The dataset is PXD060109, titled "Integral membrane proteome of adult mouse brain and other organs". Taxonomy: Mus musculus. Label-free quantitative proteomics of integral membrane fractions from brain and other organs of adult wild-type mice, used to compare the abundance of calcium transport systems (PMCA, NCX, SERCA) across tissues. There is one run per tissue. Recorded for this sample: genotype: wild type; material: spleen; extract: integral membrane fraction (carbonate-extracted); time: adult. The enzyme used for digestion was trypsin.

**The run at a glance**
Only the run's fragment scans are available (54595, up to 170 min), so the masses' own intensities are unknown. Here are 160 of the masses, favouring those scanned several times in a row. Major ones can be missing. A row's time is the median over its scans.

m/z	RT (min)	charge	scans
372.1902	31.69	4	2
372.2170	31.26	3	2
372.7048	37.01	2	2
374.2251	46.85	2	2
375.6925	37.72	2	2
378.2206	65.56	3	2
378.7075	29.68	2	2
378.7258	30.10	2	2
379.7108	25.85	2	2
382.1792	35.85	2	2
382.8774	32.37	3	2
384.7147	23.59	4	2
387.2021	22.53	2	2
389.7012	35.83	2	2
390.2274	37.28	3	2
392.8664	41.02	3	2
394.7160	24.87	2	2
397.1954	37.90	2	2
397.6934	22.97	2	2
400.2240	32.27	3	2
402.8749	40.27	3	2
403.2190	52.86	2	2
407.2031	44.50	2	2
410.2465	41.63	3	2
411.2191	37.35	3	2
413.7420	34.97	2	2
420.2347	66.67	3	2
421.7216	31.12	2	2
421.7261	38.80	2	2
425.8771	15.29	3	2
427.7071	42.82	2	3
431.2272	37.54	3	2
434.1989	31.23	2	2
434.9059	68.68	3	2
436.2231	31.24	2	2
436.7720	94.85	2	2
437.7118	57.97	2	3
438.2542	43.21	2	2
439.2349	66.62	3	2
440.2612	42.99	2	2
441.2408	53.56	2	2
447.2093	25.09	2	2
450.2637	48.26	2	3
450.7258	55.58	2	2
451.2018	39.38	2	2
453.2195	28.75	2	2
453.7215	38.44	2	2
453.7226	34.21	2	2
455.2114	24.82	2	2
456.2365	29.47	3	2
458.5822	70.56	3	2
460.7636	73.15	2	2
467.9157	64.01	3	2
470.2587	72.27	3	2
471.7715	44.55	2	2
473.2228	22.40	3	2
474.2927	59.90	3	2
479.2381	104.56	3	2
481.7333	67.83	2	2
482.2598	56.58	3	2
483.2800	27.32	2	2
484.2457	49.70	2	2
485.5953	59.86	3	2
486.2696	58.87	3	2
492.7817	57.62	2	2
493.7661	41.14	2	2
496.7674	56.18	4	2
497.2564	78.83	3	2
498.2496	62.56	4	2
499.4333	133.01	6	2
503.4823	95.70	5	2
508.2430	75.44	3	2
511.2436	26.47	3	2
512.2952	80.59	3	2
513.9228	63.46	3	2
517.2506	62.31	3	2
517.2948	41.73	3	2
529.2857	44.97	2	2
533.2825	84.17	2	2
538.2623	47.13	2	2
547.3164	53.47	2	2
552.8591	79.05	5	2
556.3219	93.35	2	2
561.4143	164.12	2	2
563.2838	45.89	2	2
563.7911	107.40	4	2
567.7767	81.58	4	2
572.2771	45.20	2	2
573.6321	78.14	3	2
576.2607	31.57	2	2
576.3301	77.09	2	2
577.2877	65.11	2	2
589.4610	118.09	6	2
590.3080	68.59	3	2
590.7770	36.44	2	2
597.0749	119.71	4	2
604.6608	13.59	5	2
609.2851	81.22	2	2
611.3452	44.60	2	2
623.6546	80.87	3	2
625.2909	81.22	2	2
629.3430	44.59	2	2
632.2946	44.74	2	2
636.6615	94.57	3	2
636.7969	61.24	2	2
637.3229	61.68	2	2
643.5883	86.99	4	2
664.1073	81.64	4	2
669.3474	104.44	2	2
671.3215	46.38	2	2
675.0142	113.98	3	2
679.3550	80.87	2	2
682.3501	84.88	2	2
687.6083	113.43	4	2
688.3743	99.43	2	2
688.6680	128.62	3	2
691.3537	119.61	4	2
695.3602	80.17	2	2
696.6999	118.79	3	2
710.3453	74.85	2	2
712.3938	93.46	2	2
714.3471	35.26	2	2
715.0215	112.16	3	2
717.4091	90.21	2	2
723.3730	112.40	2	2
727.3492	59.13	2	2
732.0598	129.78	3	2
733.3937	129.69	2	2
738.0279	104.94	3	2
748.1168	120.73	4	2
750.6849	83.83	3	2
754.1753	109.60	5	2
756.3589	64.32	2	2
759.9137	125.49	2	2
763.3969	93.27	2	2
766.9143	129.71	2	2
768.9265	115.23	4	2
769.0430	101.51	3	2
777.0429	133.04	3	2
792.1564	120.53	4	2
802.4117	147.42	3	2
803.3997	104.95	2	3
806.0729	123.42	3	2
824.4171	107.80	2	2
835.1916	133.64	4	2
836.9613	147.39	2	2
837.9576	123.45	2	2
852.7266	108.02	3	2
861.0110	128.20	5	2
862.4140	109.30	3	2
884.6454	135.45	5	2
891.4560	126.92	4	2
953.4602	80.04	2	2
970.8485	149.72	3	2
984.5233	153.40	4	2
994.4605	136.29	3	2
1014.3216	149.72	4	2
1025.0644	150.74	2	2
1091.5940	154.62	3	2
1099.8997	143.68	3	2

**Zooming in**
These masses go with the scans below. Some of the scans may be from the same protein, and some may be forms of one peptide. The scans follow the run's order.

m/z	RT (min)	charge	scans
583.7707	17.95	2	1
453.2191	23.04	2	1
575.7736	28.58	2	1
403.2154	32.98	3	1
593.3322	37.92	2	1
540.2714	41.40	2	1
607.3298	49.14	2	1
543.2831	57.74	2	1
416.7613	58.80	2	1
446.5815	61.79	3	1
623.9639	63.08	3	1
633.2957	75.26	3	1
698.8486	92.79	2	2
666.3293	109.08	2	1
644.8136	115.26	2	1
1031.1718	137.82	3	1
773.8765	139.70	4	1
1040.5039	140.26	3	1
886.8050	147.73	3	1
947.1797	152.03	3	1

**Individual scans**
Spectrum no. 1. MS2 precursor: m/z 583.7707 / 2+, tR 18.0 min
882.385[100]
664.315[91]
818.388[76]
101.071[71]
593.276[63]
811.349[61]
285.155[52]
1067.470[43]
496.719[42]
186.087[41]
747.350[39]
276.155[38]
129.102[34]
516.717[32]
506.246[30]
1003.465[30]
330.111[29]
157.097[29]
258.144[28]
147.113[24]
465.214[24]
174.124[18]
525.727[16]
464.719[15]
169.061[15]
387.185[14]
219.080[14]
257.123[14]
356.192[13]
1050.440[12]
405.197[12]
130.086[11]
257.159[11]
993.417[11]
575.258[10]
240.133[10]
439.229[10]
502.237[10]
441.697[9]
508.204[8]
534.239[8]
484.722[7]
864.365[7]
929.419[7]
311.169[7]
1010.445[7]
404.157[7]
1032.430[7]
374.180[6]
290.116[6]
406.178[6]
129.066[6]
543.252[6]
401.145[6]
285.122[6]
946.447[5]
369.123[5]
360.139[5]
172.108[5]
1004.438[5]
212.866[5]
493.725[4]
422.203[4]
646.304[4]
Putative peptide: VGQAM[Oxidation]ASTEEK - 99%
Source protein: Dolichyl-diphosphooligosaccharide--protein glycosyltransferase subunit STT3A (Stt3a, P46978)
Explained peaks: 101.071 -> imm. Q, 129.102 -> a2, 130.086 -> y1-17, 147.113 -> y1, 157.097 -> b2, 186.087 -> internal-GQ, 219.080 -> internal-AM[Oxidation], 257.123 -> internal-GQA, 257.159 -> a3, 258.144 -> y2-18, 276.155 -> y2, 285.155 -> b3, 290.116 -> internal-AM[Oxidation]A, 356.192 -> b4, 360.139 -> internal-TEE, 374.180 -> y7-64(2+), 387.185 -> y3-18, 404.157 -> internal-GQAM[Oxidation], 405.197 -> y3, 406.178 -> y7(2+), 439.229 -> b5-64, 441.697 -> y8(2+), 496.719 -> y9-18(2+), 502.237 -> y10-64(2+), 506.246 -> y4, 525.727 -> y10-17(2+), 534.239 -> y10(2+), 575.258 -> prec-17(2+), 593.276 -> y5, 646.304 -> y6-18, 664.315 -> y6, 747.350 -> y7-64, 811.349 -> y7, 818.388 -> y8-64, 882.385 -> y8, 946.447 -> y9-64, 993.417 -> y9-17, 1003.465 -> y10-64, 1010.445 -> y9, 1050.440 -> y10-17, 1067.470 -> y10

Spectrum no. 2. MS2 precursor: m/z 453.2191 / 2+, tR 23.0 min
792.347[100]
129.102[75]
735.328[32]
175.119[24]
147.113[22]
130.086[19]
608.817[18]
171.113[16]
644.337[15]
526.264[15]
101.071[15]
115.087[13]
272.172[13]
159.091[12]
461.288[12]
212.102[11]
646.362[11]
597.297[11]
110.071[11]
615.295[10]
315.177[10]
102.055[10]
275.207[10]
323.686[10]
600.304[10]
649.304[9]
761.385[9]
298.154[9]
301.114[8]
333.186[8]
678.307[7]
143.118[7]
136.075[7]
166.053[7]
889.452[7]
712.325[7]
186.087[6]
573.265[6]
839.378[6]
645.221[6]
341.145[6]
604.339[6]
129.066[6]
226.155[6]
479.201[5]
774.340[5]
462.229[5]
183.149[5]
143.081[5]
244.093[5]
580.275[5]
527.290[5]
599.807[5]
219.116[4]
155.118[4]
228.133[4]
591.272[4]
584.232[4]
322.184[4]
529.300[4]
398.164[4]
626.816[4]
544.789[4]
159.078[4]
Putative peptide: IGGST[Formyl]ETGR - 85%; IGGS[Formyl]TETGR - 5%
Source protein: Dolichyl-diphosphooligosaccharide--protein glycosyltransferase subunit STT3A (Stt3a, P46978)
Explained peaks under the best match: 102.055 -> imm. E, 143.118 -> a2, 171.113 -> b2, 175.119 -> y1, 228.133 -> b3, 315.177 -> y3-18, 333.186 -> y3, 462.229 -> y4, 573.265 -> y5-18, 591.272 -> y5, 678.307 -> y6, 735.328 -> y7, 774.340 -> y8-18, 792.347 -> y8

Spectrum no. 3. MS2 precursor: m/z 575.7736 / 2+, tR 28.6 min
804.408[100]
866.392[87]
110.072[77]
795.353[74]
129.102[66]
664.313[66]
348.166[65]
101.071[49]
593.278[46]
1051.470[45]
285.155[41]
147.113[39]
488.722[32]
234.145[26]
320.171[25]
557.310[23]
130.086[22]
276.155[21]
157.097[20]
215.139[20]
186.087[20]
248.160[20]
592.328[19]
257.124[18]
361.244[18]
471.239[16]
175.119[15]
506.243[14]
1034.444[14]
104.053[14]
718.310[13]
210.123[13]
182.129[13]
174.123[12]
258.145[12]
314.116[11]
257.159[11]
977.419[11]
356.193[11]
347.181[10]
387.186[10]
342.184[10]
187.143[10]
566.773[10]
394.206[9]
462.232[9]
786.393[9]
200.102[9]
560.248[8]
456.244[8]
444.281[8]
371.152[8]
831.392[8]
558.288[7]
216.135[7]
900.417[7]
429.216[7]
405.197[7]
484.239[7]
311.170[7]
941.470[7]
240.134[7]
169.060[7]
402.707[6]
Relative to scan 1, the neutral mass is about 15.99 Da lighter. Recurring here: scan 1's b3, b4, y1, y2, y3, y4, y5 and y6. Shifted by that mass: that scan's y7 to 795.353, y8 to 866.392, y10 to 1051.470.
Putative peptide: VGQAMASTEEK - 99%
Source protein: Dolichyl-diphosphooligosaccharide--protein glycosyltransferase subunit STT3A (Stt3a, P46978)
Explained peaks: 101.071 -> imm. Q, 104.053 -> imm. M, 129.102 -> a2, 130.086 -> y1-17, 147.113 -> y1, 157.097 -> b2, 186.087 -> internal-GQ, 200.102 -> internal-QA, 257.124 -> internal-GQA, 257.159 -> a3, 258.145 -> y2-18, 276.155 -> y2, 285.155 -> b3, 356.193 -> b4, 387.186 -> y3-18, 405.197 -> y3, 488.722 -> y9-18(2+), 506.243 -> y4, 566.773 -> prec-18(2+), 593.278 -> y5, 664.313 -> y6, 795.353 -> y7, 866.392 -> y8, 977.419 -> y9-17, 1034.444 -> y10-17, 1051.470 -> y10

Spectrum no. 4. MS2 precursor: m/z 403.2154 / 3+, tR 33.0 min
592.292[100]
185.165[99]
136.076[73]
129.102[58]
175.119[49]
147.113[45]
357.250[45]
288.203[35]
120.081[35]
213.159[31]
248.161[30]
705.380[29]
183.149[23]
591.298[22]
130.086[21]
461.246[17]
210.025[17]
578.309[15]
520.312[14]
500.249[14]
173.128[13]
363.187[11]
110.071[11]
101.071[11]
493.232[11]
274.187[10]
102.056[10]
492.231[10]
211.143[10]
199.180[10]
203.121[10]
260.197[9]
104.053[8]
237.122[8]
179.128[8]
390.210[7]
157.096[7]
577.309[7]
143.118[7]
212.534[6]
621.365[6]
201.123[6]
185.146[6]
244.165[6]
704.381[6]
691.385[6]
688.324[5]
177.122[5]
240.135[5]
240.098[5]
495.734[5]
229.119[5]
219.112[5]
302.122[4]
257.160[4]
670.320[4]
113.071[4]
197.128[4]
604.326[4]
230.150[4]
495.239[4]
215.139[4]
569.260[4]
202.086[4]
Putative peptide: KQQDSTYPIK - 99%
Source protein: Dolichyl-diphosphooligosaccharide--protein glycosyltransferase subunit STT3A (Stt3a, P46978)
Explained peaks: 101.071 -> imm. Q, 120.081 -> b2-18(2+), 129.102 -> y1-18, 130.086 -> y1-17, 136.076 -> imm. Y, 147.113 -> y1, 179.128 -> y3(2+), 240.135 -> b2-17, 257.160 -> b2, 260.197 -> y2, 357.250 -> y3, 500.249 -> b4, 520.312 -> y4, 569.260 -> b5-18, 604.326 -> y5-17, 621.365 -> y5, 670.320 -> b6-18, 688.324 -> b6
Probably co-isolated: VLVEDTK [z=2] - 213.159 -> b2, 248.161 -> y2, 363.187 -> y3, 492.231 -> y4, 591.298 -> y5, 704.381 -> y6

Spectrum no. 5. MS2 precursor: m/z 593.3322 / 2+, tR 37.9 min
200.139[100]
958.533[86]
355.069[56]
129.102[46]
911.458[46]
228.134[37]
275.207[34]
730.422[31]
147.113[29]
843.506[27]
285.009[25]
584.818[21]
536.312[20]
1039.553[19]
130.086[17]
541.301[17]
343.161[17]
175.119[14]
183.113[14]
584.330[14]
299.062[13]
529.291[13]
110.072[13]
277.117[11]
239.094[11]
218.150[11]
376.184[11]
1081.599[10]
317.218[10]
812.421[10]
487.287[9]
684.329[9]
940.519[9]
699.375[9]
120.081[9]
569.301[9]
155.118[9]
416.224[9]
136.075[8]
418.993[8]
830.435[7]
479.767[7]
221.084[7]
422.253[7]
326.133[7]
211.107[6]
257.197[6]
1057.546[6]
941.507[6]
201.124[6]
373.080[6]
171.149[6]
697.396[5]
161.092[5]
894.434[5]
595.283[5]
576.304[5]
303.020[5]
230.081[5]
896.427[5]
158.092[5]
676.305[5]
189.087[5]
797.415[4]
Putative peptide: NLDISRPDKK - 99%
Source protein: Dolichyl-diphosphooligosaccharide--protein glycosyltransferase subunit STT3A (Stt3a, P46978)
Explained peaks: 129.102 -> y1-18, 130.086 -> y1-17, 147.113 -> y1, 183.113 -> internal-IS-18, 200.139 -> a2, 201.124 -> internal-IS, 211.107 -> b2-17, 228.134 -> b2, 257.197 -> y2-18, 275.207 -> y2, 326.133 -> b3-17, 343.161 -> b3, 422.253 -> y7(2+), 479.767 -> y8(2+), 487.287 -> y4, 536.312 -> y9(2+), 584.330 -> prec-18(2+), 584.818 -> prec-17(2+), 699.375 -> b6, 730.422 -> y6, 843.506 -> y7, 894.434 -> b8-17, 911.458 -> b8, 940.519 -> y8-18, 941.507 -> y8-17, 958.533 -> y8, 1039.553 -> b9

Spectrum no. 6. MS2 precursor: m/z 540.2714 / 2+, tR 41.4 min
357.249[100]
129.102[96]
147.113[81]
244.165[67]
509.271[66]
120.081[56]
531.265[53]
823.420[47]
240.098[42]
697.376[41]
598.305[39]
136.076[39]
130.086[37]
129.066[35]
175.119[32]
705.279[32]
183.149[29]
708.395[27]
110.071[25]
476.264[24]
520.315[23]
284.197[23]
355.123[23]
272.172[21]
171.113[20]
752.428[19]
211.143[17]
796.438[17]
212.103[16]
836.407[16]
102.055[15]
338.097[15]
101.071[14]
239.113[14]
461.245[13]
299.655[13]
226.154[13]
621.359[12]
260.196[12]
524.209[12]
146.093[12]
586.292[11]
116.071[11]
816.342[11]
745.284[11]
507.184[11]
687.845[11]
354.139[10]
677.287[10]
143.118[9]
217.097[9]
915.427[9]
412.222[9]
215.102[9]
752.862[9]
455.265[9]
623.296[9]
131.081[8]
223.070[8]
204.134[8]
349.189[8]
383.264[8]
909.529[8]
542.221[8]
Compared with scan 4, the neutral mass is about 128.10 Da lighter. Recurring here: that scan's y1, y2, y3, y4 and y5.
Putative peptide: QQDSTYPIK - 99%
Source protein: Dolichyl-diphosphooligosaccharide--protein glycosyltransferase subunit STT3A (Stt3a, P46978)
Explained peaks: 101.071 -> a1, 129.102 -> y1-18, 130.086 -> y1-17, 136.076 -> imm. Y, 147.113 -> y1, 239.113 -> b2-18, 240.098 -> b2-17, 260.196 -> y2, 354.139 -> b3-18, 355.123 -> b3-17, 357.249 -> y3, 520.315 -> y4, 531.265 -> prec-18(2+), 542.221 -> b5-18, 621.359 -> y5, 705.279 -> b6-18, 708.395 -> y6, 823.420 -> y7, 915.427 -> b8-18
Probably co-isolated: VALVVHSGAAR [z=2] - 171.113 -> b2, 175.119 -> y1, 284.197 -> b3, 383.264 -> b4, 461.245 -> y5, 598.305 -> y6, 697.376 -> y7, 796.438 -> y8, 909.529 -> y9

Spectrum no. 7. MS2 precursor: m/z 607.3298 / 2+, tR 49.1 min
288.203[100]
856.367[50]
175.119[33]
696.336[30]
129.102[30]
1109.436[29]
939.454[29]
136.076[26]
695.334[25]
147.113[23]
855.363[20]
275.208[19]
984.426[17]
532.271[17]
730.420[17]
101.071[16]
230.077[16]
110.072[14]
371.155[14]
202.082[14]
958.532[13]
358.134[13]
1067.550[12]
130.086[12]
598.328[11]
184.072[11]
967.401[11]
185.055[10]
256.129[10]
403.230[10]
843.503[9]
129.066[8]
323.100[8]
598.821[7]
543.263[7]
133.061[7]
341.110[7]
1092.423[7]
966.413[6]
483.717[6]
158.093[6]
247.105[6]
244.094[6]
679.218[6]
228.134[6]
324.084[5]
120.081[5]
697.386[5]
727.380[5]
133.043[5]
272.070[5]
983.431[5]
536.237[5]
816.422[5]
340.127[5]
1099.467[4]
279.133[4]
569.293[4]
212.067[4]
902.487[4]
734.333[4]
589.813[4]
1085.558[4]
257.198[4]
Compared with scan 5, this peptide measures about 28.00 Da heavier. The peaks in common include scan 5's y1, y2, y6, y7 and y8. Shifted by that mass: that scan's b2 to 256.129, b3 to 371.155, b6 to 727.380, b8 to 939.454, b9 to 1067.550.
Putative peptide: [Formyl]-NLDISRPDKK - 80%
Source protein: Dolichyl-diphosphooligosaccharide--protein glycosyltransferase subunit STT3A (Stt3a, P46978), if the peptide is right
Explained peaks: 129.102 -> y1-18, 130.086 -> y1-17, 147.113 -> y1, 228.134 -> a2, 256.129 -> b2, 257.198 -> y2-18, 275.208 -> y2, 371.155 -> b3, 598.328 -> prec-18(2+), 598.821 -> prec-17(2+), 727.380 -> b6, 730.420 -> y6, 843.503 -> y7, 939.454 -> b8, 958.532 -> y8, 1067.550 -> b9

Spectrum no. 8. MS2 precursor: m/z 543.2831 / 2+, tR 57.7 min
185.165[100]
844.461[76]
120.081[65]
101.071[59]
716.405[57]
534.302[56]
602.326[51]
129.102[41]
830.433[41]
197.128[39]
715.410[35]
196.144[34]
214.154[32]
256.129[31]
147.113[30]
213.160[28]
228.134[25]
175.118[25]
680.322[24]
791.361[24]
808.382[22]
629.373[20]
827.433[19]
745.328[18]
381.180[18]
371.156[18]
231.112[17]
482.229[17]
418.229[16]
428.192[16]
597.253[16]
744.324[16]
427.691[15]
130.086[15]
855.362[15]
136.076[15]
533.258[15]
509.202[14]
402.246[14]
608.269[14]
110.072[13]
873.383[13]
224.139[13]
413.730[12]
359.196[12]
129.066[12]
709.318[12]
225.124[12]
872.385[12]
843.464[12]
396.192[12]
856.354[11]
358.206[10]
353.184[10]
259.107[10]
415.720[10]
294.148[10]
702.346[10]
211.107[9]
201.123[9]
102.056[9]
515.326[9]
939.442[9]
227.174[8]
Putative peptide: [Formyl]-NLDISRPDK - 85%
Source protein: Dolichyl-diphosphooligosaccharide--protein glycosyltransferase subunit STT3A (Stt3a, P46978)
Explained peaks: 129.102 -> y1-18, 130.086 -> y1-17, 147.113 -> y1, 228.134 -> a2, 256.129 -> b2, 358.206 -> y6(2+), 359.196 -> y3, 371.156 -> b3, 415.720 -> y7(2+), 602.326 -> y5, 715.410 -> y6, 830.433 -> y7, 939.442 -> b8

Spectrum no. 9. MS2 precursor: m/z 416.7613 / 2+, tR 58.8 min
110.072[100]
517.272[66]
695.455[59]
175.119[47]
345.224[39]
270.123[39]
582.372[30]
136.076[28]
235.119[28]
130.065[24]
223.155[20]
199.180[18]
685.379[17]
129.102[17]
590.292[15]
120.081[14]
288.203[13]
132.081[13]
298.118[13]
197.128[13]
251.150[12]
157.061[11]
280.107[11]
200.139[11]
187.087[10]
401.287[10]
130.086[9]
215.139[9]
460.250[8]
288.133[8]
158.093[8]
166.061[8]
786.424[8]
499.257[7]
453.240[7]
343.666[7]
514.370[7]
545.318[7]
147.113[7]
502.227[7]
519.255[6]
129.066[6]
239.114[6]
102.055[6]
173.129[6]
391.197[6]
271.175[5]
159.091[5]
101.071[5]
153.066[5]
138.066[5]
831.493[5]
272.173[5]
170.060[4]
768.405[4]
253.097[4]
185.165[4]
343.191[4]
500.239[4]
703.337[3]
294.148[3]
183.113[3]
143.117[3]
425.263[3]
Putative peptide: HLGKHLK - 80%
Source protein: Tetratricopeptide repeat domain 39D (Ttc39d, Q0VF76), if the peptide is right
Explained peaks: 110.072 -> imm. H, 129.102 -> y1-18, 130.086 -> y1-17, 147.113 -> y1, 223.155 -> a2, 251.150 -> b2, 582.372 -> y5, 695.455 -> y6

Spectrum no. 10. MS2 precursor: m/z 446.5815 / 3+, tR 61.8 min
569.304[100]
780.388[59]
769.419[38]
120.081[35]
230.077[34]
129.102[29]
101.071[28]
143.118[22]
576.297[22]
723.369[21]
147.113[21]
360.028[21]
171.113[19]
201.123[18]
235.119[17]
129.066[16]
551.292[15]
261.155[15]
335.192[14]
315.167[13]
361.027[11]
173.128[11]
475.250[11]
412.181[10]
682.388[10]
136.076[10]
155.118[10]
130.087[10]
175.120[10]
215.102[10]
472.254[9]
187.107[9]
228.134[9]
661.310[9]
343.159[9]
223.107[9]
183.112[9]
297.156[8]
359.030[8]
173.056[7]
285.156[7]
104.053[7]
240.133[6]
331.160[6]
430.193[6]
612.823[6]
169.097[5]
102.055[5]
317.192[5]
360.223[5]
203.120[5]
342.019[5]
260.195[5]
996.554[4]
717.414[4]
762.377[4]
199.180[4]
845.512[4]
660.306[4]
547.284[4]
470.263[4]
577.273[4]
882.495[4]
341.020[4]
Putative peptide: LSYEKQDTLLK - 99%
Source protein: Dolichyl-diphosphooligosaccharide--protein glycosyltransferase subunit STT3A (Stt3a, P46978)
Explained peaks: 101.071 -> imm. Q, 102.055 -> imm. E, 129.102 -> y1-18, 130.087 -> y1-17, 136.076 -> imm. Y, 147.113 -> y1, 173.128 -> a2, 183.112 -> b2-18, 201.123 -> b2, 260.195 -> y2, 569.304 -> y9(2+), 612.823 -> y10(2+), 717.414 -> y6, 845.512 -> y7
Probably co-isolated: GAVDGGLSIPHSTK [z=3] - 129.066 -> b2, 228.134 -> b3, 335.192 -> y3, 343.159 -> b4, 472.254 -> y4, 682.388 -> y6, 769.419 -> y7

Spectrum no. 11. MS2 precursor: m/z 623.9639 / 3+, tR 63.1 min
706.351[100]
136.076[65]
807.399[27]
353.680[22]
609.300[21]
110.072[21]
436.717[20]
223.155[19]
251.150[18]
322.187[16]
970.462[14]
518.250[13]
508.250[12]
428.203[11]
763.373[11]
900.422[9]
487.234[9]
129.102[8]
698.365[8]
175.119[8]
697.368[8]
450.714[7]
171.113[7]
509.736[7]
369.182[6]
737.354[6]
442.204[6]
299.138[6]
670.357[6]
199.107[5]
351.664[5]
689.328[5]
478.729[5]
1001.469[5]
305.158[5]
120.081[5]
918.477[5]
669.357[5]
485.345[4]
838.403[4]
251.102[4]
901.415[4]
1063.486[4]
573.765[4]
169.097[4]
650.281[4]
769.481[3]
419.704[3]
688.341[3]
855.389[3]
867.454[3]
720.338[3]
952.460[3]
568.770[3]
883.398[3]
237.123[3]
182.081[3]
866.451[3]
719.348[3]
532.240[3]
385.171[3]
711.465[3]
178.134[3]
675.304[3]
Putative peptide: HIKENDYYTPTGEFR - 99%
Source protein: Dolichyl-diphosphooligosaccharide--protein glycosyltransferase subunit STT3A (Stt3a, P46978)
Explained peaks: 110.072 -> imm. H, 120.081 -> imm. F, 136.076 -> imm. Y, 171.113 -> internal-TP-28, 175.119 -> y1, 199.107 -> internal-TP, 223.155 -> a2, 251.150 -> b2, 322.187 -> y2, 353.680 -> y6(2+), 369.182 -> b6(2+), 385.171 -> internal-PTGE, 442.204 -> b7-17(2+), 450.714 -> b7(2+), 508.250 -> y4, 532.240 -> b8(2+), 573.765 -> b9-18(2+), 609.300 -> y5, 688.341 -> y6-18, 689.328 -> y6-17, 706.351 -> y6, 719.348 -> b6-18, 737.354 -> b6, 807.399 -> y7, 883.398 -> b7-17, 900.422 -> b7, 952.460 -> y8-18, 970.462 -> y8, 1063.486 -> b8

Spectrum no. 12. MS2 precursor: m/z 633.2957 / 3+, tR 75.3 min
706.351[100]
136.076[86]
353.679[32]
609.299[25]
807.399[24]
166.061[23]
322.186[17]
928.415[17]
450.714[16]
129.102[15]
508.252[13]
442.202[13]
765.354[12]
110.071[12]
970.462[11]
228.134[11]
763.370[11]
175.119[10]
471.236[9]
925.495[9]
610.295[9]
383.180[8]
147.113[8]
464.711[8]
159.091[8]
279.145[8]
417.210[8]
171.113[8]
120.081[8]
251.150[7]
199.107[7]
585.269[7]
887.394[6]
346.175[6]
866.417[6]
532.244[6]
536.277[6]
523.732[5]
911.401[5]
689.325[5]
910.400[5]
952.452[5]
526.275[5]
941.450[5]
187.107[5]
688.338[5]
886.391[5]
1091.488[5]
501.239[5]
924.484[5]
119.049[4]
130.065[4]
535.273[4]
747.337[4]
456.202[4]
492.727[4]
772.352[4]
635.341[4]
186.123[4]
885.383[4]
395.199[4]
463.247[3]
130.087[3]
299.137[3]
Relative to scan 11, this peptide measures about 28.00 Da heavier. Recurring here: scan 11's y1, y2, y4, y5, y6, y6(2+), y7 and y8. Shifted by that mass, divided by the ion's charge: that scan's b2 to 279.145, b6 to 765.354, b6(2+) to 383.180, b7 to 928.415, b7(2+) to 464.711.
Putative peptide: [Formyl]-HIKENDYYTPTGEFR - 85%
Source protein: Dolichyl-diphosphooligosaccharide--protein glycosyltransferase subunit STT3A (Stt3a, P46978)
Explained peaks: 110.071 -> imm. H, 120.081 -> imm. F, 136.076 -> imm. Y, 166.061 -> b1, 171.113 -> internal-TP-28, 175.119 -> y1, 199.107 -> internal-TP, 251.150 -> a2, 279.145 -> b2, 322.186 -> y2, 353.679 -> y6(2+), 383.180 -> b6(2+), 395.199 -> y7-18(2+), 456.202 -> b7-17(2+), 464.711 -> b7(2+), 508.252 -> y4, 536.277 -> b4, 609.299 -> y5, 688.338 -> y6-18, 689.325 -> y6-17, 706.351 -> y6, 747.337 -> b6-18, 765.354 -> b6, 807.399 -> y7, 910.400 -> b7-18, 911.401 -> b7-18 13C, 928.415 -> b7, 952.452 -> y8-18, 970.462 -> y8, 1091.488 -> b8

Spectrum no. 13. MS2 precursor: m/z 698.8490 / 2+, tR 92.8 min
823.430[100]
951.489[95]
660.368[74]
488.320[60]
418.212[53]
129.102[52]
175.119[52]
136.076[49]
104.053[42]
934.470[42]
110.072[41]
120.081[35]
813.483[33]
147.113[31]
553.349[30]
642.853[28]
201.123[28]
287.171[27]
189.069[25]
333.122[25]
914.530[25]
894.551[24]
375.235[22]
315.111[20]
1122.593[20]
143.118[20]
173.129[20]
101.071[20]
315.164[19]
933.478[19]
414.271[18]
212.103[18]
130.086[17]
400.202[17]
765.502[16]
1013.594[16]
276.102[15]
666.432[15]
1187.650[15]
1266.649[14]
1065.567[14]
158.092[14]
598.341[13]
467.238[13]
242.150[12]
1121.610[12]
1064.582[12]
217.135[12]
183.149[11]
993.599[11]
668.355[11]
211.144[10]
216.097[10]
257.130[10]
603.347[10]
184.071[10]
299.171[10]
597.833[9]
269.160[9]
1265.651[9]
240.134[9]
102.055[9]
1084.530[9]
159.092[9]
Putative peptide: MGSGIQYGDISLR - 99%
Source protein: Ras-related protein Rab-4B (Rab4b, Q91ZR1)
Explained peaks: 101.071 -> imm. Q, 104.053 -> imm. M, 136.076 -> imm. Y, 158.092 -> y1-17, 173.129 -> internal-IS-28, 175.119 -> y1, 189.069 -> b2, 201.123 -> internal-IS, 242.150 -> internal-IQ, 276.102 -> b3, 299.171 -> internal-GIQ, 315.111 -> b4-18, 315.164 -> internal-GSGI, 333.122 -> b4, 375.235 -> y3, 467.238 -> y8-18(2+), 488.320 -> y4, 603.347 -> y5, 660.368 -> y6, 823.430 -> y7, 933.478 -> y8-18, 934.470 -> y8-17, 951.489 -> y8, 1064.582 -> y9, 1265.651 -> y12, 1266.649 -> y12 13C

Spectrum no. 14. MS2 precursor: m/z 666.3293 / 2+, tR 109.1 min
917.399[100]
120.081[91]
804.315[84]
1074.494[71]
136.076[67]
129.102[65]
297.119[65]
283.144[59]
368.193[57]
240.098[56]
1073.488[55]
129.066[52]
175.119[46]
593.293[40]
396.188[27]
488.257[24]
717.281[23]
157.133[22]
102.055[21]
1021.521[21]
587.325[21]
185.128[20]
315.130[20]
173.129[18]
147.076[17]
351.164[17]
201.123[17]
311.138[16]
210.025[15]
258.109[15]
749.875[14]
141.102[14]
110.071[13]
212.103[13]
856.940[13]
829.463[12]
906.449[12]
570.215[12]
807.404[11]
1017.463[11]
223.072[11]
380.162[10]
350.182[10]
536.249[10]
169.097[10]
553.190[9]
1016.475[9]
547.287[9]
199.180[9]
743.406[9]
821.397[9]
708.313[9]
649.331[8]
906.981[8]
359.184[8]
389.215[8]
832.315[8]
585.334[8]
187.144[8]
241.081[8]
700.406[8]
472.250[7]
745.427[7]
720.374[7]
Putative peptide: FYSLLDPS[Formyl]YAK - 35%
Source protein: Dolichyl-diphosphooligosaccharide--protein glycosyltransferase subunit STT3A (Stt3a, P46978), if the peptide is right
Explained peaks: 120.081 -> imm. F, 129.102 -> y1-18, 136.076 -> imm. Y, 201.123 -> y2-17, 283.144 -> a2, 311.138 -> b2, 380.162 -> b3-18, 593.293 -> y5, 708.313 -> y6, 821.397 -> y7, 1021.521 -> y9

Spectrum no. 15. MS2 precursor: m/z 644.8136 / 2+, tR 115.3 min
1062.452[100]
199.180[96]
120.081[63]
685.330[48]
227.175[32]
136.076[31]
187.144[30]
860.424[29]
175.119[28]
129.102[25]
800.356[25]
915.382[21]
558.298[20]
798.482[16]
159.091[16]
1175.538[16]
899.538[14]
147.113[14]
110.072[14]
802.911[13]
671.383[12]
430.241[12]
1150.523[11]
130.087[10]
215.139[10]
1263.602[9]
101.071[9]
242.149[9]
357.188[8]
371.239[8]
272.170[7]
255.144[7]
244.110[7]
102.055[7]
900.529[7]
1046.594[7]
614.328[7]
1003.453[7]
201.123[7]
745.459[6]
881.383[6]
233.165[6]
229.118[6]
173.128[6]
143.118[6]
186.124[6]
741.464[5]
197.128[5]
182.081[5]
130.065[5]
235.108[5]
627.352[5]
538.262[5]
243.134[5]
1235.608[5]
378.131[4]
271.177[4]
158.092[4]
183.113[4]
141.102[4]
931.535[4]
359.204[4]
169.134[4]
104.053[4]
Putative peptide: IIFDDFREAY - 99%
Source protein: Dolichyl-diphosphooligosaccharide--protein glycosyltransferase subunit STT3A (Stt3a, P46978)
Explained peaks: 102.055 -> imm. E, 120.081 -> imm. F, 136.076 -> imm. Y, 182.081 -> y1, 199.180 -> a2, 227.175 -> b2, 235.108 -> y2-18, 357.188 -> internal-REA, 378.131 -> internal-FDD, 538.262 -> y4, 685.330 -> y5, 800.356 -> y6, 915.382 -> y7, 1062.452 -> y8, 1175.538 -> y9

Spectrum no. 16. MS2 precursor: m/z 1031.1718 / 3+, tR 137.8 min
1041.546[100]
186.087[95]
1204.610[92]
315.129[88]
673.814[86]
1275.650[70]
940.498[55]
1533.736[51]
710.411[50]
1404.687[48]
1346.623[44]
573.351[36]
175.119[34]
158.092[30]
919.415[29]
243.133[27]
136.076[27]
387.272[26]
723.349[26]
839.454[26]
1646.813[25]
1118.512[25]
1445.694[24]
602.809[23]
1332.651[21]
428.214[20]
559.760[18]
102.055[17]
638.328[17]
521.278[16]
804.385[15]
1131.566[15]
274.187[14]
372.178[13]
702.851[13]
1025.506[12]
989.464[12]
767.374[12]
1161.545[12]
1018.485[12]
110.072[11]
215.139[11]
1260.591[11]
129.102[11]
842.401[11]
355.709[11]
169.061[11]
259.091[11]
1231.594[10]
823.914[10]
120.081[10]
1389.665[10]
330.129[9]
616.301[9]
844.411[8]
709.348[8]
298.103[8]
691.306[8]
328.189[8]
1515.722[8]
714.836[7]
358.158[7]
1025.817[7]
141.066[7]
Putative peptide: NAEIGNKDFELDVLEEAYTTEHWLVR - 99%
Source protein: Dolichyl-diphosphooligosaccharide--protein glycosyltransferase subunit STT3A (Stt3a, P46978)
Explained peaks: 102.055 -> imm. E, 110.072 -> imm. H, 120.081 -> imm. F, 136.076 -> imm. Y, 158.092 -> a2, 169.061 -> b2-17, 175.119 -> y1, 186.087 -> b2, 215.139 -> internal-EI-28, 243.133 -> internal-EI, 259.091 -> internal-EE, 274.187 -> y2, 298.103 -> b3-17, 315.129 -> b3, 328.189 -> internal-LDV, 330.129 -> internal-EEA, 355.709 -> y5(2+), 358.158 -> internal-ELD, 372.178 -> internal-LEE, 387.272 -> y3, 428.214 -> b4, 521.278 -> y8(2+), 559.760 -> b10(2+), 573.351 -> y4, 602.809 -> y9(2+), 616.301 -> b11(2+), 638.328 -> y10(2+), 673.814 -> b12(2+), 702.851 -> y11(2+), 710.411 -> y5, 714.836 -> b13-17(2+), 723.349 -> b13(2+), 767.374 -> y12(2+), 823.914 -> y13(2+), 839.454 -> y6, 842.401 -> b8, 844.411 -> b15(2+), 940.498 -> y7, 989.464 -> b9, 1025.506 -> prec-17(3+), 1041.546 -> y8, 1118.512 -> b10, 1204.610 -> y9, 1231.594 -> b11, 1275.650 -> y10, 1332.651 -> y22(2+), 1346.623 -> b12, 1404.687 -> y11, 1445.694 -> b13, 1515.722 -> y12-18, 1533.736 -> y12, 1646.813 -> y13

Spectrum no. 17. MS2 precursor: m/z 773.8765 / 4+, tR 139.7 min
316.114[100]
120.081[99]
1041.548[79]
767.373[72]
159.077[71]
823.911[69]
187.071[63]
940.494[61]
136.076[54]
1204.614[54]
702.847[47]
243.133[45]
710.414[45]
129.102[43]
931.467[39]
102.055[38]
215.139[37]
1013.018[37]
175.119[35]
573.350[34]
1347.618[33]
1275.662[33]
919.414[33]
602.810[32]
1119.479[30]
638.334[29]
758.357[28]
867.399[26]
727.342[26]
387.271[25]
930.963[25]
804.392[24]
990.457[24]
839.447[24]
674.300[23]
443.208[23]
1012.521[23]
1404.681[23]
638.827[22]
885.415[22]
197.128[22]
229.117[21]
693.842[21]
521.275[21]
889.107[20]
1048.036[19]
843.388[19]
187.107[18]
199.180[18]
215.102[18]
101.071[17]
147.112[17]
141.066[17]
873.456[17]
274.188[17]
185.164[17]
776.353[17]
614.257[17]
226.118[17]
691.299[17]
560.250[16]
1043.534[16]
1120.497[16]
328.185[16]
Against scan 16, this peptide measures about 0.98 Da heavier. The peaks in common include that scan's y9, y9(2+), y10, y10(2+), y11, y11(2+), y12(2+) and y13(2+). Moved by the same mass: scan 16's b2 to 187.071, b3 to 316.114, b8 to 843.388, b9 to 990.457, b10 to 1119.479.
Putative peptide: N[Deamidated]AEIGNKDFELDVLEEAYTTEHWLVR - 98%
Source protein: Dolichyl-diphosphooligosaccharide--protein glycosyltransferase subunit STT3A (Stt3a, P46978)
Explained peaks: 102.055 -> imm. E, 120.081 -> imm. F, 136.076 -> imm. Y, 159.077 -> a2, 175.119 -> y1, 187.071 -> b2, 187.107 -> internal-DV-28, 215.102 -> internal-DV, 215.139 -> internal-EI-28, 229.117 -> internal-LD, 243.133 -> internal-EI, 274.188 -> y2, 316.114 -> b3, 328.185 -> internal-LDV, 387.271 -> y3, 521.275 -> y8(2+), 560.250 -> b10(2+), 573.350 -> y4, 602.810 -> y9(2+), 638.334 -> y10(2+), 674.300 -> b12(2+), 693.842 -> y11-18(2+), 702.847 -> y11(2+), 710.414 -> y5, 758.357 -> y12-18(2+), 767.373 -> y12(2+), 823.911 -> y13(2+), 839.447 -> y6, 843.388 -> b8, 873.456 -> y14(2+), 930.963 -> y15(2+), 931.467 -> y15(2+) 13C, 940.494 -> y7, 990.457 -> b9, 1041.548 -> y8, 1119.479 -> b10, 1204.614 -> y9, 1275.662 -> y10, 1347.618 -> b12, 1404.681 -> y11

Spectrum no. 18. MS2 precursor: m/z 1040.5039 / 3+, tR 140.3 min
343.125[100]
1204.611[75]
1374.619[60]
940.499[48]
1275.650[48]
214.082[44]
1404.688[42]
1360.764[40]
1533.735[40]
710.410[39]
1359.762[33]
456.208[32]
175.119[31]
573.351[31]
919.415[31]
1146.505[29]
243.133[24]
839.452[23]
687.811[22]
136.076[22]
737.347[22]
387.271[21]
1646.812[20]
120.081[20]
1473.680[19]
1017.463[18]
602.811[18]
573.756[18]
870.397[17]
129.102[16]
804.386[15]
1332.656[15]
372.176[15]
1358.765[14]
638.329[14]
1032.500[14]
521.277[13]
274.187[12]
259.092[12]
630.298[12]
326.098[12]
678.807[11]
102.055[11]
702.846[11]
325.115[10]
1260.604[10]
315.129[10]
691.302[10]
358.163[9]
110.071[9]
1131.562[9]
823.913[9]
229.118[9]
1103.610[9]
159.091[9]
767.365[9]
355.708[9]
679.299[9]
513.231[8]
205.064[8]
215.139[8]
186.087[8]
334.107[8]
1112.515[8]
Compared with scan 16, the neutral mass is about 28.00 Da heavier. Recurring here: that scan's y10(2+), y11, y11(2+), y12, y12(2+), y13, y13(2+) and y22(2+). Shifted by that mass: scan 16's b2 to 214.082, b3 to 343.125, b4 to 456.208, b8 to 870.397, b9 to 1017.463.
Putative peptide: [Formyl]-NAEIGNKDFELDVLEEAYTTEHWLVR - 85%
Source protein: Dolichyl-diphosphooligosaccharide--protein glycosyltransferase subunit STT3A (Stt3a, P46978)
Explained peaks: 102.055 -> imm. E, 110.071 -> imm. H, 120.081 -> imm. F, 136.076 -> imm. Y, 159.091 -> imm. W, 175.119 -> y1, 186.087 -> a2, 214.082 -> b2, 215.139 -> internal-EI-28, 229.118 -> internal-LD, 243.133 -> internal-EI, 259.092 -> internal-EE, 274.187 -> y2, 315.129 -> a3, 325.115 -> b3-18, 326.098 -> b3-17, 343.125 -> b3, 355.708 -> y5(2+), 358.163 -> internal-ELD, 372.176 -> internal-LEE, 387.271 -> y3, 456.208 -> b4, 513.231 -> b5, 521.277 -> y8(2+), 573.351 -> y4, 573.756 -> b10(2+), 602.811 -> y9(2+), 630.298 -> b11(2+), 638.329 -> y10(2+), 678.807 -> b12-18(2+), 679.299 -> b12-17(2+), 687.811 -> b12(2+), 702.846 -> y11(2+), 710.410 -> y5, 737.347 -> b13(2+), 767.365 -> y12(2+), 823.913 -> y13(2+), 839.452 -> y6, 870.397 -> b8, 940.499 -> y7, 1017.463 -> b9, 1146.505 -> b10, 1204.611 -> y9, 1275.650 -> y10, 1332.656 -> y22(2+), 1374.619 -> b12, 1404.688 -> y11, 1473.680 -> b13, 1533.735 -> y12, 1646.812 -> y13

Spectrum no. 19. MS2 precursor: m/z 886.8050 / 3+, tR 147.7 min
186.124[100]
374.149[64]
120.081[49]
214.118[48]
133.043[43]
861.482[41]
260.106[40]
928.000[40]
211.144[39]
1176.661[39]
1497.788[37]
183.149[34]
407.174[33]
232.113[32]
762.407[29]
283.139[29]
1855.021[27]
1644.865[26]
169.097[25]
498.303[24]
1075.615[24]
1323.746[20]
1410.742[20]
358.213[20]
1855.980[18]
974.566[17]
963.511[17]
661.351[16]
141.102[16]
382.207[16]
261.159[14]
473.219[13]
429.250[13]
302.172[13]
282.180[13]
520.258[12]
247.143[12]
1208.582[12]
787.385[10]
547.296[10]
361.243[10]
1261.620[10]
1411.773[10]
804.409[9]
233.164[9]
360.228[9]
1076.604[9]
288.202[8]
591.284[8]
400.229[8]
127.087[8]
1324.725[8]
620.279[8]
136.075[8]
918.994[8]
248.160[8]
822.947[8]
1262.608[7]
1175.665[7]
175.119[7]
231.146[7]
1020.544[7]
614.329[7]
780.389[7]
Putative peptide: NVC[Carbamidomethyl]VFLAPLFSSFTTIVTYHLTK - 99%
Source protein: Dolichyl-diphosphooligosaccharide--protein glycosyltransferase subunit STT3A (Stt3a, P46978)
Explained peaks: 120.081 -> imm. F, 133.043 -> imm. C(cam), 136.075 -> imm. Y, 141.102 -> internal-AP-28, 169.097 -> internal-AP, 183.149 -> internal-PL-28, 186.124 -> a2, 211.144 -> internal-PL, 214.118 -> b2, 232.113 -> internal-VC[Carbamidomethyl]-28, 233.164 -> internal-FL-28, 247.143 -> internal-VF, 248.160 -> y2, 260.106 -> internal-VC[Carbamidomethyl], 261.159 -> internal-FL, 282.180 -> internal-LAP, 358.213 -> internal-PLF, 360.228 -> internal-VFL, 361.243 -> y3, 374.149 -> b3, 407.174 -> internal-C[Carbamidomethyl]VF, 429.250 -> internal-FLAP, 473.219 -> b4, 498.303 -> y4, 520.258 -> internal-C[Carbamidomethyl]VFL, 620.279 -> b5, 762.407 -> y6, 787.385 -> b7-17, 804.409 -> b7, 822.947 -> y14(2+), 861.482 -> y7, 918.994 -> y16-18(2+), 928.000 -> y16(2+), 963.511 -> y17(2+), 974.566 -> y8, 1075.615 -> y9, 1176.661 -> y10, 1323.746 -> y11, 1410.742 -> y12, 1497.788 -> y13, 1644.865 -> y14, 1855.021 -> y16
Probably co-isolated: RPWLGAPLQVGLVGFC[Carbamidomethyl]LVFATPLC[Carbamidomethyl]C[Carbamidomethyl]ALFPQR [z=4] - 175.119 -> y1, 400.229 -> y3, 547.296 -> y4, 1175.665 -> b11, 1261.620 -> y10

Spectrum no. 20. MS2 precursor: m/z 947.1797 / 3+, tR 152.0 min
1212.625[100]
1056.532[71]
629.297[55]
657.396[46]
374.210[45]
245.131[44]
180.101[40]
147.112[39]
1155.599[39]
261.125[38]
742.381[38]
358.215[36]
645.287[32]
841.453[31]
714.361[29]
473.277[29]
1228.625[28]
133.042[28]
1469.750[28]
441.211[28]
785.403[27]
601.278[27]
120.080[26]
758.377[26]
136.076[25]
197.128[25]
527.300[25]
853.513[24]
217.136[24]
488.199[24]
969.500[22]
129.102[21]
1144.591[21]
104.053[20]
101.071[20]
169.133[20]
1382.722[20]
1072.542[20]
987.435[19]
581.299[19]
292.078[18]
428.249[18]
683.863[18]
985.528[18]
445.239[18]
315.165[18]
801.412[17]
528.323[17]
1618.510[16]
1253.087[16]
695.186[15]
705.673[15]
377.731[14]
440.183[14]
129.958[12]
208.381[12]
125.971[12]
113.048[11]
Putative peptide: LM[Oxidation]LVLAPVMC[Carbamidomethyl]ILSGIGVSQVLSTYMK - 99%
Source protein: Dolichyl-diphosphooligosaccharide--protein glycosyltransferase subunit STT3A (Stt3a, P46978)
Explained peaks: 101.071 -> imm. Q, 104.053 -> imm. M, 129.102 -> y1-18, 133.042 -> imm. C(cam), 136.076 -> imm. Y, 147.112 -> y1, 197.128 -> b2-64, 261.125 -> b2, 292.078 -> internal-MC[Carbamidomethyl], 315.165 -> internal-VSQ, 374.210 -> b3, 428.249 -> internal-SQVL, 441.211 -> y3, 473.277 -> b4, 488.199 -> internal-PVMC[Carbamidomethyl], 601.278 -> internal-PVMC[Carbamidomethyl]I, 629.297 -> y5, 657.396 -> b6, 714.361 -> internal-PVMC[Carbamidomethyl]IL, 742.381 -> y6, 841.453 -> y7, 853.513 -> b8, 969.500 -> y8, 1056.532 -> y9, 1144.591 -> b10, 1155.599 -> y10, 1212.625 -> y11, 1382.722 -> y13, 1469.750 -> y14

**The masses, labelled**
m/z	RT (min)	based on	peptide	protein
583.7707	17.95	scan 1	VGQAM[Oxidation]ASTEEK	Stt3a
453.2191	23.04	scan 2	IGGST[Formyl]ETGR (site uncertain)	Stt3a
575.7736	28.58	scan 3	VGQAMASTEEK	Stt3a
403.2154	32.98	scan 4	KQQDSTYPIK	Stt3a
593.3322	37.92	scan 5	NLDISRPDKK	Stt3a
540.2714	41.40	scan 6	QQDSTYPIK	Stt3a
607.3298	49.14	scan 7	[Formyl]-NLDISRPDKK (uncertain)	Stt3a, if the peptide is right
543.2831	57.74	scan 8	[Formyl]-NLDISRPDK	Stt3a
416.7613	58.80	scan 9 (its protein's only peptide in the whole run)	HLGKHLK (uncertain)	Ttc39d, if the peptide is right (rests on one peptide)
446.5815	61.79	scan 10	LSYEKQDTLLK	Stt3a
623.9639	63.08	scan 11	HIKENDYYTPTGEFR	Stt3a
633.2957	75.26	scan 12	[Formyl]-HIKENDYYTPTGEFR	Stt3a
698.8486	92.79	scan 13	MGSGIQYGDISLR	Rab4b
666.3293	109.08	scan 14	FYSLLDPS[Formyl]YAK (only a guess)	Stt3a, if the peptide is right
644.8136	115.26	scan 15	IIFDDFREAY	Stt3a
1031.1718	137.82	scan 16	NAEIGNKDFELDVLEEAYTTEHWLVR	Stt3a
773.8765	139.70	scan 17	N[Deamidated]AEIGNKDFELDVLEEAYTTEHWLVR	Stt3a
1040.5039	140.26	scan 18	[Formyl]-NAEIGNKDFELDVLEEAYTTEHWLVR	Stt3a
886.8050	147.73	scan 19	NVC[Carbamidomethyl]VFLAPLFSSFTTIVTYHLTK	Stt3a
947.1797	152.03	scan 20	LM[Oxidation]LVLAPVMC[Carbamidomethyl]ILSGIGVSQVLSTYMK	Stt3a

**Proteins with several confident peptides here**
- Scans 1, 2, 3, 4, 5, 6, 8, 10, 11, 12, 15, 16, 17, 18, 19 and 20: 12 peptides of Dolichyl-diphosphooligosaccharide--protein glycosyltransferase subunit STT3A (Stt3a, P46978). These scans cover residues 9-19, 114-136, 406-441, 444-453, 500-509, 555-565, 602-625 and 665-690 of its 705 residues. Scans 7 and 14 may belong here too.